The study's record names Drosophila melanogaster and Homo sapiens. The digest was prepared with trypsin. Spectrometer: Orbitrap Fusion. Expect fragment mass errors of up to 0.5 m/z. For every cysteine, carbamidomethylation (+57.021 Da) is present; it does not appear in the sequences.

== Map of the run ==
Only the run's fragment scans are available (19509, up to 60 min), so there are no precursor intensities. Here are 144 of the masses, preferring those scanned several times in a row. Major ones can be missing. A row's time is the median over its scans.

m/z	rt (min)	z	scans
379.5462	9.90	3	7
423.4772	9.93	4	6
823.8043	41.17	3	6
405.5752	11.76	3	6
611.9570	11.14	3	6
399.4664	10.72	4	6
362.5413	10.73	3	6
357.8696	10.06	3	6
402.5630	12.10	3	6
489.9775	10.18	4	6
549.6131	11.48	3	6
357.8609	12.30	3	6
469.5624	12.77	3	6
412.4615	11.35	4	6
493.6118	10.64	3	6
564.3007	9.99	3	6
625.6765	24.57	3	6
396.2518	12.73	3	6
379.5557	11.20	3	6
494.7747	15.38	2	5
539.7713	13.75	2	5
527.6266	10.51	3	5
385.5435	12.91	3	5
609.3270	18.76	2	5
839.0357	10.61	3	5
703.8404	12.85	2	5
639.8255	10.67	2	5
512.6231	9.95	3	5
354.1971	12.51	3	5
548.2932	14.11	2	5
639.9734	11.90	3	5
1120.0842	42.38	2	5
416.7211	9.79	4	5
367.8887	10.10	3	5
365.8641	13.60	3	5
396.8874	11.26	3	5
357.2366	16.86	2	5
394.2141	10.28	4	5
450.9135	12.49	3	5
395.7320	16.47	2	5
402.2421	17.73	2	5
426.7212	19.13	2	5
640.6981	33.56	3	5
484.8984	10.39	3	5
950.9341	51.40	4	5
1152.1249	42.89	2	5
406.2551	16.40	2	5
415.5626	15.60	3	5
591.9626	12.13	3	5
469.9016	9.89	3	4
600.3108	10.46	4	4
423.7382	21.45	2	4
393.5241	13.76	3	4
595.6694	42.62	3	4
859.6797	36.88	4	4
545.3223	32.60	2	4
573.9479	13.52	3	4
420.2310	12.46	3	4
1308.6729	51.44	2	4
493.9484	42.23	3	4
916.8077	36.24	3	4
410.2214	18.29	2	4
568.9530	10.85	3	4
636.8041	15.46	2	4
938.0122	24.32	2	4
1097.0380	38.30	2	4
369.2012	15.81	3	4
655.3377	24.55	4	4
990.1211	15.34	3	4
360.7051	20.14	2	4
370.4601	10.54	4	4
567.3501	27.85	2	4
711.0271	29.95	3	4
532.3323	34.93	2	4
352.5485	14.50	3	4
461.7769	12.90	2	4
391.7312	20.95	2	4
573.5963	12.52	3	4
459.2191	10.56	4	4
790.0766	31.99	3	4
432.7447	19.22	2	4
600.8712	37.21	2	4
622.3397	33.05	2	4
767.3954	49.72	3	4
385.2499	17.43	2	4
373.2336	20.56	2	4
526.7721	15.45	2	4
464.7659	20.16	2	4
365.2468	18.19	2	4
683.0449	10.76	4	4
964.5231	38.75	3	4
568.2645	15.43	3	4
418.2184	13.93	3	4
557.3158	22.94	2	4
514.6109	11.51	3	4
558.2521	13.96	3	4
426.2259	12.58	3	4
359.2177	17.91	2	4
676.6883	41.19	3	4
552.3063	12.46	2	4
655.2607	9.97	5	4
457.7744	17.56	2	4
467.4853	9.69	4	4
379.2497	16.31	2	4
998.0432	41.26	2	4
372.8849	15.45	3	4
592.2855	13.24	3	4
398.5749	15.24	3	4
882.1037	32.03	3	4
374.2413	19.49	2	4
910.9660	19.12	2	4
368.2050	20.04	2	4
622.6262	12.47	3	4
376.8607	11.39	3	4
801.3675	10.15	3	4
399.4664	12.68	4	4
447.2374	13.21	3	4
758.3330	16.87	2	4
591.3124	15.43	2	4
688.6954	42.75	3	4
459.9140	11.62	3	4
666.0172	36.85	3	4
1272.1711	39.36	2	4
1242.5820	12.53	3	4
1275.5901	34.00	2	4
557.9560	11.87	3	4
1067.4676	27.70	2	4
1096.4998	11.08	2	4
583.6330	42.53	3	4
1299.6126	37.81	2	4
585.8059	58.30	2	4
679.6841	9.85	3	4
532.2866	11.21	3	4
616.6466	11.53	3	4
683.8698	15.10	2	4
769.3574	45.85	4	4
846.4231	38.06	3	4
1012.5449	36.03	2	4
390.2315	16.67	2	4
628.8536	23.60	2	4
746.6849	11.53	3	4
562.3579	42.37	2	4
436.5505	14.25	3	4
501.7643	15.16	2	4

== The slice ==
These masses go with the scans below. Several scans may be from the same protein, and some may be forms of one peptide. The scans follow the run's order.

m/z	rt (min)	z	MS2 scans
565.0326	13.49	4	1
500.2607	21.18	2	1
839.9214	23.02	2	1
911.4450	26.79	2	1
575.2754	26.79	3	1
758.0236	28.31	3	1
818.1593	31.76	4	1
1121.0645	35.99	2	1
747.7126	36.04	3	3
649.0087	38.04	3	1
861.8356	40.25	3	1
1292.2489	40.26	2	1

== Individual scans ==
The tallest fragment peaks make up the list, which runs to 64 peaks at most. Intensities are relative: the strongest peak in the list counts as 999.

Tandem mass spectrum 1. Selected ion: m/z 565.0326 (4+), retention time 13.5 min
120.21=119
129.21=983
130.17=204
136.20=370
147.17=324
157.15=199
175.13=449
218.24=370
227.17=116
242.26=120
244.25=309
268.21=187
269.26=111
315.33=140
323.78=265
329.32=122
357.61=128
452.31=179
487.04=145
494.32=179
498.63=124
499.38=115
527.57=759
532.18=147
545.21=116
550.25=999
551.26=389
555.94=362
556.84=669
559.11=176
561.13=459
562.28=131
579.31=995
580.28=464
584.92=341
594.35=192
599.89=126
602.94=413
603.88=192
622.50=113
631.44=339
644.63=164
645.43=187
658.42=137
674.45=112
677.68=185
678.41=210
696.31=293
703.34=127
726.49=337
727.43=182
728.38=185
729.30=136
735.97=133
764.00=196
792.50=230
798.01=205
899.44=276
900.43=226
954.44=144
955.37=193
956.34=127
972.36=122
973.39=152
Interpreted peaks: 147.17 is y1 +K, 218.24 is y2 +A, 703.34 is y6, 527.57 is y10²⁺, 584.92 is y11²⁺ +D, 764.00 is y15²⁺, 792.50 is y16²⁺ +G, 674.45 is b5, 545.21 is b10²⁺, 602.94 is b11²⁺ +D, 631.44 is b12²⁺ +G, 728.38 is b14²⁺ +PP, 129.21 is y1-H2O, 268.21 is b2-NH3, 494.32 is b4-NH3, 622.50 is b12-H2O²⁺, 452.31 is b8²⁺ or y13³⁺, 899.44 is y8 or b17²⁺, 136.20 is imm(Y)
Best match: KRPEYGGDGEDGPPVKDLEAK
Match probability: 99%
Protein: RNA helicase (Rs1, Q7JQN4, Drosophila melanogaster)

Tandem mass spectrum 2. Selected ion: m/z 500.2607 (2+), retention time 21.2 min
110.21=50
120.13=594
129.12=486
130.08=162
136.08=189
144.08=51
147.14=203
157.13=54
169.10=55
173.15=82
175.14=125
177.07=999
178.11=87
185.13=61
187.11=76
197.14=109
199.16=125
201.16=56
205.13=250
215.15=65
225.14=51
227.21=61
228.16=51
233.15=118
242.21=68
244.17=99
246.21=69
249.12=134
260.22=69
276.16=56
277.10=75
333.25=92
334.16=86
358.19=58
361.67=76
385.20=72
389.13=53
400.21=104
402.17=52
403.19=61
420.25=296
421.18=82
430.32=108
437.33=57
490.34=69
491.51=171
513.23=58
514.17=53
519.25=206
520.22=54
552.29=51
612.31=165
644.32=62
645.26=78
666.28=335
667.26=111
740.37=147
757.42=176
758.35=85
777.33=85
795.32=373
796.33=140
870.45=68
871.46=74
Interpreted peaks: 147.14 is y1 +K, 246.21 is y2 +V, 333.25 is y3 +S, 420.25 is y4 +S, 519.25 is y5 +V, 260.22 is y5²⁺, 666.28 is y6 +F, 795.32 is y7 +E, 205.13 is b2 +GF, 129.12 is y1-H2O, 402.17 is y4-H2O, 403.19 is y4-NH3, 777.33 is y7-H2O, 187.11 is b2-H2O, 177.07 is a2, 552.29 is a5, 491.51 is precursor-H2O²⁺, 120.13 is imm(F), 421.18 is y4 M+1, 520.22 is y5 M+1, 796.33 is y7 M+1
Best match: GFEFVSSVK
Match probability: 99%
Protein: RNA helicase (Rs1, Q7JQN4, Drosophila melanogaster)

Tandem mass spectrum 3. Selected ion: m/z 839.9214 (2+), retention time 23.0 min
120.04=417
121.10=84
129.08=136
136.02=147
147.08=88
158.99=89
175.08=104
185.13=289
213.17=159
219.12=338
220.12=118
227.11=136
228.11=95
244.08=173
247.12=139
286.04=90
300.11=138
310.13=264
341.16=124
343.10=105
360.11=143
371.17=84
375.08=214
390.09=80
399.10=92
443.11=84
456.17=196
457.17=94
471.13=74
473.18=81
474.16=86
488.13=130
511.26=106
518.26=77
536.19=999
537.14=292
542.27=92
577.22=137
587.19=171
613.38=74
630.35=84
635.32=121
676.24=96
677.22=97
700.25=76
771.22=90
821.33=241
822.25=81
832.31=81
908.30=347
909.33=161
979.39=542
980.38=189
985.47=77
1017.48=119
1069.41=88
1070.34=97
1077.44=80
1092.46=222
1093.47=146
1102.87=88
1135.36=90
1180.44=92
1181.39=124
Interpreted peaks: 147.08 is y1 +K, 310.13 is y2 +Y, 536.19 is y4 +PE, 635.32 is y5 +V, 821.33 is y7 +GE, 908.30 is y8 +S, 979.39 is y9 +A, 1092.46 is y10 +I, 213.17 is b2 +IV, 341.16 is b3 +Q, 456.17 is b4 +D, 587.19 is b5 +M, 700.25 is b6 +I, 771.22 is b7 +A, 129.08 is y1-H2O, 518.26 is y4-H2O, 185.13 is a2, 136.02 is imm(Y), 537.14 is y4 M+1, 822.25 is y7 M+1, 909.33 is y8 M+1, 980.38 is y9 M+1, 1093.47 is y10 M+1
Best match: IVQDMIASGEVPEYK
Match probability: 99%
Protein: J domain-containing protein CG6693 (CG6693, Q9VGR7, Drosophila melanogaster)

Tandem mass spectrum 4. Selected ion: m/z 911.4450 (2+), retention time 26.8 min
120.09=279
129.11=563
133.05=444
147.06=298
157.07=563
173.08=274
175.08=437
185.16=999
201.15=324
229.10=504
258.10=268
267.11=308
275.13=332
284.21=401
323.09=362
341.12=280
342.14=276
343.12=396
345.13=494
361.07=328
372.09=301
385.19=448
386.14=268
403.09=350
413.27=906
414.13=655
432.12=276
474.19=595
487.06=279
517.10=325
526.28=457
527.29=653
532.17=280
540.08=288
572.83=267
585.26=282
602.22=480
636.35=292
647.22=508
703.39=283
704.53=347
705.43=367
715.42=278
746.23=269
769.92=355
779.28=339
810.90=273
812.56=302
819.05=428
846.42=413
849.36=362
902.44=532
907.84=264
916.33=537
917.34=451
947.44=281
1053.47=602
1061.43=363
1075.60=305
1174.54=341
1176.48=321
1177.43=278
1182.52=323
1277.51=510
Interpreted peaks: 175.08 is y1 +R, 403.09 is y3 +VE, 474.19 is y4 +A, 602.22 is y5 +Q, 715.42 is y6 +L, 846.42 is y7 +M, 947.44 is y8 +T, 1061.43 is y9 +N, 1176.48 is y10 +D, 1277.51 is y11 +T, 185.16 is b2 +AL, 345.13 is b3 +C, 432.12 is b4 +S, 585.26 is y5-NH3, 527.29 is b5-H2O, 157.07 is a2, 902.44 is precursor-H2O²⁺, 1177.43 is y10 M+1
Best match: ALCSITDNTMLQAVER
Match probability: 99%
Protein: Coatomer subunit gamma (gammaCOP, Q8I0G5, Drosophila melanogaster)

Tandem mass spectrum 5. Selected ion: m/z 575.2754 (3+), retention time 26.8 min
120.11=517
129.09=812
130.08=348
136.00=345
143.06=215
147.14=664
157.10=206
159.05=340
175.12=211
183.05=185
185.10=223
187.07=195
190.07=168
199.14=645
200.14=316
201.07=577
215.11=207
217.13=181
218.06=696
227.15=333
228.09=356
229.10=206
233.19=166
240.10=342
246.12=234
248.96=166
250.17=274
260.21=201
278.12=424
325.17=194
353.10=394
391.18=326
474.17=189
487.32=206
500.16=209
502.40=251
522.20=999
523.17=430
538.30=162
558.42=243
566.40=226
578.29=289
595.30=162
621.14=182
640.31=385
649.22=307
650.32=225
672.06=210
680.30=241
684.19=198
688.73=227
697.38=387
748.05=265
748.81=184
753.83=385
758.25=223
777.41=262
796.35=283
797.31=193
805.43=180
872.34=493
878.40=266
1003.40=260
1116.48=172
Interpreted peaks: 147.14 is y1 +K, 278.12 is y2 +M, 522.20 is y4 +PF, 621.14 is y5 +V, 758.25 is y6 +H, 872.34 is y7 +N, 1003.40 is y8 +M, 502.40 is y8²⁺, 1116.48 is y9 +L, 640.31 is y10²⁺ +Y, 697.38 is y11²⁺ +N, 753.83 is y12²⁺ +I, 218.06 is b2 +GC, 129.09 is y1-H2O, 260.21 is y2-H2O, 190.07 is a2, 120.11 is imm(F), 136.00 is imm(Y), 523.17 is y4 M+1
Best match: GCINYLMNHVPFMK
Match probability: 99%
Protein: J domain-containing protein CG6693 (CG6693, Q9VGR7, Drosophila melanogaster)

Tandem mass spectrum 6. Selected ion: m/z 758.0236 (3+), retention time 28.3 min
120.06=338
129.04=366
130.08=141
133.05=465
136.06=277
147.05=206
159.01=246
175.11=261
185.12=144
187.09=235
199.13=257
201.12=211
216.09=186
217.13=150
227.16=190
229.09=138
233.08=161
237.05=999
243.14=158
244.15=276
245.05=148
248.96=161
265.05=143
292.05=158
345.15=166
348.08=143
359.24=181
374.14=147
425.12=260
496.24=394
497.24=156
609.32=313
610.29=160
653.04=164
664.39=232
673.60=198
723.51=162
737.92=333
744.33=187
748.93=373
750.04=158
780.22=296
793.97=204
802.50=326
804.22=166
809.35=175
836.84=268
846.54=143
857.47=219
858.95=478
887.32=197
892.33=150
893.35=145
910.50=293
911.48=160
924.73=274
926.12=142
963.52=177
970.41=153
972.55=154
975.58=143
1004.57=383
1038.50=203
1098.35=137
Interpreted peaks: 175.11 is y1 +R, 359.24 is y3 +AL, 496.24 is y4 +H, 609.32 is y5 +I, 809.35 is y7 +SI, 910.50 is y8 +T, 1038.50 is y9 +Q, 664.39 is y11²⁺ +CE, 737.92 is y12²⁺ +F, 802.50 is y13²⁺ +E, 858.95 is y14²⁺ +I, 924.73 is y15²⁺ +M, 1004.57 is y16²⁺ +C, 265.05 is b2 +TY, 133.05 is b2²⁺, 425.12 is b3 +C, 780.22 is b6-H2O, 237.05 is a2, 120.06 is imm(F), 136.06 is imm(Y), 497.24 is y4 M+1, 610.29 is y5 M+1, 911.48 is y8 M+1
Best match: TYCMIEFCEQTSIIHALR
Match probability: 99%
Protein: Splicing factor SRp54 (Srp54, O61646, Drosophila melanogaster)

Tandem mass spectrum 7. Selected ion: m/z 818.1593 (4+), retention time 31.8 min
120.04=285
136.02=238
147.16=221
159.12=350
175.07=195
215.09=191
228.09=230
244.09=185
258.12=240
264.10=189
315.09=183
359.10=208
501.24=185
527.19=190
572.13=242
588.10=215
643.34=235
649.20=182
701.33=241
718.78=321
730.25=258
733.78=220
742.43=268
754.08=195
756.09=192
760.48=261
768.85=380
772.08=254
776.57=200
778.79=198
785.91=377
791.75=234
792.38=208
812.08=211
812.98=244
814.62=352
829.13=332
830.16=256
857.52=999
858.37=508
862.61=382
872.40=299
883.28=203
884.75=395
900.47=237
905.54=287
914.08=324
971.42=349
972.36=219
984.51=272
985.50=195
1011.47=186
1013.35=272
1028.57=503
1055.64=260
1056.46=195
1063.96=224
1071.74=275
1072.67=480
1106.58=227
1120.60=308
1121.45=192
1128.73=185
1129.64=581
Interpreted peaks: 175.07 is y1 +R, 588.10 is y4 +YHI, 701.33 is y5 +L, 984.51 is y8 +LGL, 1055.64 is y9 +A, 742.43 is y12²⁺ +QYH, 857.52 is y14²⁺ +MV, 914.08 is y15²⁺ +I, 971.42 is y16²⁺ +N, 258.12 is b2 +WA, 501.24 is b4 +NE, 572.13 is b5 +A, 829.13 is b7 +QE, 1013.35 is b9 +AL, 778.79 is b14²⁺, 883.28 is b8-NH3, 884.75 is b16-H2O²⁺, 814.62 is y6 or y21³⁺, 900.47 is b8 or y23³⁺, 1028.57 is y17²⁺ or y27³⁺, 136.02 is imm(Y), 159.12 is imm(W), 985.50 is y8 M+1, 1056.46 is y9 M+1
Best match: WANEAQEALNSDNIMVQYHALGLLYHIR
Match probability: 99%
Protein: Coatomer subunit gamma (gammaCOP, Q8I0G5, Drosophila melanogaster)

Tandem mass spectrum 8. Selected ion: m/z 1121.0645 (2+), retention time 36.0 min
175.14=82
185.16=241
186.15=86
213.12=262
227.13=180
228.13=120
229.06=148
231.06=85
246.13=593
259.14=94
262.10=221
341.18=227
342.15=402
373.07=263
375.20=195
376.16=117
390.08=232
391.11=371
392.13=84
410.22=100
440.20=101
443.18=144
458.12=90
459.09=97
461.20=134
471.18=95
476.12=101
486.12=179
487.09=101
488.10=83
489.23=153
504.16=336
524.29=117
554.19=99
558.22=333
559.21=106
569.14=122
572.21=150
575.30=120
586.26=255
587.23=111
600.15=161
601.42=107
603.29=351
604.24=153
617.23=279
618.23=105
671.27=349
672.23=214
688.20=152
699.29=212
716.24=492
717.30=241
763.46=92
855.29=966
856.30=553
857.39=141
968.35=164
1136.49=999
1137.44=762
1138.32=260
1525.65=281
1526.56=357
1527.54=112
Interpreted peaks: 175.14 is y1 +R, 246.13 is y2 +A, 524.29 is y4 +YD, 671.27 is y5 +F, 855.29 is y7 +PS, 968.35 is y8 +L, 1136.49 is y10 +PA, 1525.65 is y13 +PEY, 763.46 is y13²⁺, 213.12 is b2 +LV, 342.15 is b3 +E, 489.23 is b4 +F, 603.29 is b5 +N, 716.24 is b6 +L, 229.06 is y2-NH3, 471.18 is b4-H2O, 586.26 is b5-NH3, 699.29 is b6-NH3, 185.16 is a2, 461.20 is a4, 575.30 is a5, 587.23 is b5-NH3 M+1, 604.24 is b5 M+1, 717.30 is b6 M+1, 856.30 is y7 M+1, 1137.44 is y10 M+1
Best match: LVEFNLPEYPALPSFYDAR
Match probability: 99%
Protein: Splicing factor SRp54 (Srp54, O61646, Drosophila melanogaster)

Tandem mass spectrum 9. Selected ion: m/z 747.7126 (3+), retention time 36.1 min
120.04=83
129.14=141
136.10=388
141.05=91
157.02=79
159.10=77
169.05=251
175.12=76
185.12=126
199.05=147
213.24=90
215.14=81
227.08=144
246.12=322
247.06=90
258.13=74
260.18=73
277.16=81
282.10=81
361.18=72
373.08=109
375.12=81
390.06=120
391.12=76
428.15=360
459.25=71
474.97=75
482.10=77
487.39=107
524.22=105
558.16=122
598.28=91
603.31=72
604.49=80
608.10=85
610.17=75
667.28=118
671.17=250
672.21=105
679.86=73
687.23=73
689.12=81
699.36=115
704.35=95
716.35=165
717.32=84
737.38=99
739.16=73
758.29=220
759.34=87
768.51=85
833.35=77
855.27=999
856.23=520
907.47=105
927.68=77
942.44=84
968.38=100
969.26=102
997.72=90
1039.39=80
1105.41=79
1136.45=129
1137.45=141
The same neutral mass as scan 8, in a different charge state and at about the same time. Shared peaks include scan 8's b6, y1, y2, y4, y5, y7, y8 and y10.
Interpreted peaks: 175.12 is y1 +R, 246.12 is y2 +A, 361.18 is y3 +D, 524.22 is y4 +Y, 671.17 is y5 +F, 758.29 is y6 +S, 855.27 is y7 +P, 428.15 is y7²⁺, 968.38 is y8 +L, 1039.39 is y9 +A, 1136.45 is y10 +P, 213.24 is b2 +LV, 603.31 is b5 +EFN, 716.35 is b6 +L, 942.44 is b8 +PE, 1105.41 is b9 +Y, 157.02 is y1-H2O, 699.36 is b6-NH3, 185.12 is a2, 120.04 is imm(F), 136.10 is imm(Y), 672.21 is y5 M+1, 717.32 is b6 M+1, 759.34 is y6 M+1, 856.23 is y7 M+1
Best match: LVEFNLPEYPALPSFYDAR
Match probability: 99%
Protein: Splicing factor SRp54 (Srp54, O61646, Drosophila melanogaster)

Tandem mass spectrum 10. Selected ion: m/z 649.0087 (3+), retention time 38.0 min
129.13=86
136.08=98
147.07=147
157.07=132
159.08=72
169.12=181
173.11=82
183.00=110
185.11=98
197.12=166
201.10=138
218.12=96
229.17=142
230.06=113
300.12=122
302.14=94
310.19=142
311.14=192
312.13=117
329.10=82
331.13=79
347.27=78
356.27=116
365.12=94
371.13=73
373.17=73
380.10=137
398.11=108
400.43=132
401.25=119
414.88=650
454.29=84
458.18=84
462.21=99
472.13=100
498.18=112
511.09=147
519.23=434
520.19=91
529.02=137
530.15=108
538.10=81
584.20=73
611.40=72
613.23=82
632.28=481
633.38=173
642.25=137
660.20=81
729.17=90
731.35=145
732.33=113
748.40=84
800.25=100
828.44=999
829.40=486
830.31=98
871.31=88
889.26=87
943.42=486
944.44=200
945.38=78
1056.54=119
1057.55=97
Interpreted peaks: 147.07 is y1 +K, 218.12 is y2 +A, 331.13 is y3 +L, 462.21 is y4 +M, 519.23 is y5 +G, 632.28 is y6 +I, 731.35 is y7 +V, 828.44 is y8 +P, 414.88 is y8²⁺, 943.42 is y9 +D, 472.13 is y9²⁺, 1056.54 is y10 +I, 529.02 is y10²⁺, 329.10 is b3 +EAQ, 660.20 is b6 +SMI, 889.26 is b9 +SAA, 183.00 is b2-H2O, 398.11 is b4-H2O, 642.25 is b6-H2O, 871.31 is b9-H2O, 173.11 is a2, 201.10 is b2 or y2-NH3, 520.19 is y5 M+1, 633.38 is y6 M+1, 829.40 is y8 M+1, 944.44 is y9 M+1, 1057.55 is y10 M+1
Best match: EAQSMISAAIDPVIGMLAK
Match probability: 99%
Protein: Splicing factor SRp54 (Srp54, O61646, Drosophila melanogaster)

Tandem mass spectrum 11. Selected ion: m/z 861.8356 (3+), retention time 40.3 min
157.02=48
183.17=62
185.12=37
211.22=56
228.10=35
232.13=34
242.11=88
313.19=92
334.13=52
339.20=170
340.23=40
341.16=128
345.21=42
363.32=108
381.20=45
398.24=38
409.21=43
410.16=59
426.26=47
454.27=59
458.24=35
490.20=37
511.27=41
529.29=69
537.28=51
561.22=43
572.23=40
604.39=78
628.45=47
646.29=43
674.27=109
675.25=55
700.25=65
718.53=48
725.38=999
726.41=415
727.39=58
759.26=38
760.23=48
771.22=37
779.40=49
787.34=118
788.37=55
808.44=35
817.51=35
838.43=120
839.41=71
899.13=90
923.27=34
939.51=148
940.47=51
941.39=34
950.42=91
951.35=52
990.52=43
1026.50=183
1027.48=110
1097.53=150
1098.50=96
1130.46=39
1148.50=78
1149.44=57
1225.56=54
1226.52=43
Interpreted peaks: 232.13 is y2 +GR, 345.21 is y3 +L, 458.24 is y4 +L, 529.29 is y5 +A, 628.45 is y6 +V, 725.38 is y7 +P, 363.32 is y7²⁺, 838.43 is y8 +I, 939.51 is y9 +T, 1026.50 is y10 +S, 1097.53 is y11 +A, 1225.56 is y12 +Q, 718.53 is y14²⁺ +PI, 817.51 is y16²⁺ +PT, 899.13 is y17²⁺ +Y, 185.12 is b2 +AI, 242.11 is b3 +G, 341.16 is b4 +V, 454.27 is b5 +L, 674.27 is b7 +GY, 787.34 is b8 +I, 950.42 is b9 +Y, 1148.50 is b11 +PT, 779.40 is b15²⁺, 313.19 is a4, 646.29 is a7, 675.25 is b7 M+1, 726.41 is y7 M+1, 788.37 is b8 M+1, 839.41 is y8 M+1, 940.47 is y9 M+1, 951.35 is b9 M+1, 1027.48 is y10 M+1, 1098.50 is y11 M+1, 1149.44 is b11 M+1, 1226.52 is y12 M+1
Best match: AIGVLGYIYPTPIQASTIPVALLGR
Match probability: 99%
Protein: RNA helicase (Rs1, Q7JQN4, Drosophila melanogaster)

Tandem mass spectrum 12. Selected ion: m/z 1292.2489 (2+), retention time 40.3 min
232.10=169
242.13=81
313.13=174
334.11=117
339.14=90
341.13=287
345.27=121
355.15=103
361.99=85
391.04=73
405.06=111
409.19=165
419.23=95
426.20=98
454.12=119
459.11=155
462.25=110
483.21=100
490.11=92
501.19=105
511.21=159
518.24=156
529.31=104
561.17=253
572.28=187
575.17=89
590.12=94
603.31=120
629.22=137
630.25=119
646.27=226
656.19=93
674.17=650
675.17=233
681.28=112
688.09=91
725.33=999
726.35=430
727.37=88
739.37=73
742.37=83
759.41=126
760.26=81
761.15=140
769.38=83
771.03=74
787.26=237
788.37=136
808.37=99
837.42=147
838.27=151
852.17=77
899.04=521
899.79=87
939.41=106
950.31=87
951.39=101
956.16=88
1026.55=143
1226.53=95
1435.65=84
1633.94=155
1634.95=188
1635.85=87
The same neutral mass as scan 11, at another charge and at about the same time. Recurring here: that scan's y2, y3, y5, y7, y8, y9, y10 and y17²⁺.
Interpreted peaks: 232.10 is y2 +GR, 345.27 is y3 +L, 529.31 is y5 +AL, 725.33 is y7 +PV, 838.27 is y8 +I, 939.41 is y9 +T, 1026.55 is y10 +S, 1435.65 is y14, 1633.94 is y16 +PT, 899.04 is y17²⁺ +Y, 242.13 is b3 +AIG, 341.13 is b4 +V, 454.12 is b5 +L, 511.21 is b6 +G, 674.17 is b7 +Y, 787.26 is b8 +I, 950.31 is b9 +Y, 656.19 is b7-H2O, 769.38 is b8-H2O, 313.13 is a4, 426.20 is a5, 483.21 is a6, 646.27 is a7, 759.41 is a8, 675.17 is b7 M+1, 726.35 is y7 M+1, 788.37 is b8 M+1, 1634.95 is y16 M+1
Best match: AIGVLGYIYPTPIQASTIPVALLGR
Match probability: 99%
Protein: RNA helicase (Rs1, Q7JQN4, Drosophila melanogaster)

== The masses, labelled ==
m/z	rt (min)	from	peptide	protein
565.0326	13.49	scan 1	KRPEYGGDGEDGPPVKDLEAK	Rs1
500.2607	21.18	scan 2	GFEFVSSVK	Rs1
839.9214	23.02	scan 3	IVQDMIASGEVPEYK	CG6693
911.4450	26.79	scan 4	ALCSITDNTMLQAVER	gammaCOP
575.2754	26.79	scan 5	GCINYLMNHVPFMK	CG6693
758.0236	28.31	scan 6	TYCMIEFCEQTSIIHALR	Srp54
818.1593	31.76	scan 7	WANEAQEALNSDNIMVQYHALGLLYHIR	gammaCOP
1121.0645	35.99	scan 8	LVEFNLPEYPALPSFYDAR	Srp54
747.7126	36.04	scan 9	LVEFNLPEYPALPSFYDAR	Srp54
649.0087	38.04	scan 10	EAQSMISAAIDPVIGMLAK	Srp54
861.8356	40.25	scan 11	AIGVLGYIYPTPIQASTIPVALLGR	Rs1
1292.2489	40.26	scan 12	AIGVLGYIYPTPIQASTIPVALLGR	Rs1

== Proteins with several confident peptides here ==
- Scans 1, 2, 11 and 12: 3 peptides of RNA helicase (Rs1, Q7JQN4, Drosophila melanogaster). These scans cover residues 48-56, 171-195 and 625-645 of its 782 residues.
- Scans 3 and 5: 2 peptides of J domain-containing protein CG6693 (CG6693, Q9VGR7, Drosophila melanogaster). These scans cover residues 139-152 and 162-176 of its 299 residues.
- Scans 4 and 7: 2 peptides of Coatomer subunit gamma (gammaCOP, Q8I0G5, Drosophila melanogaster). These scans cover residues 132-147 and 182-209 of its 883 residues.
- Scans 6, 8, 9 and 10: 3 peptides of Splicing factor SRp54 (Srp54, O61646, Drosophila melanogaster). These scans cover residues 139-157, 202-219 and 263-281 of its 513 residues.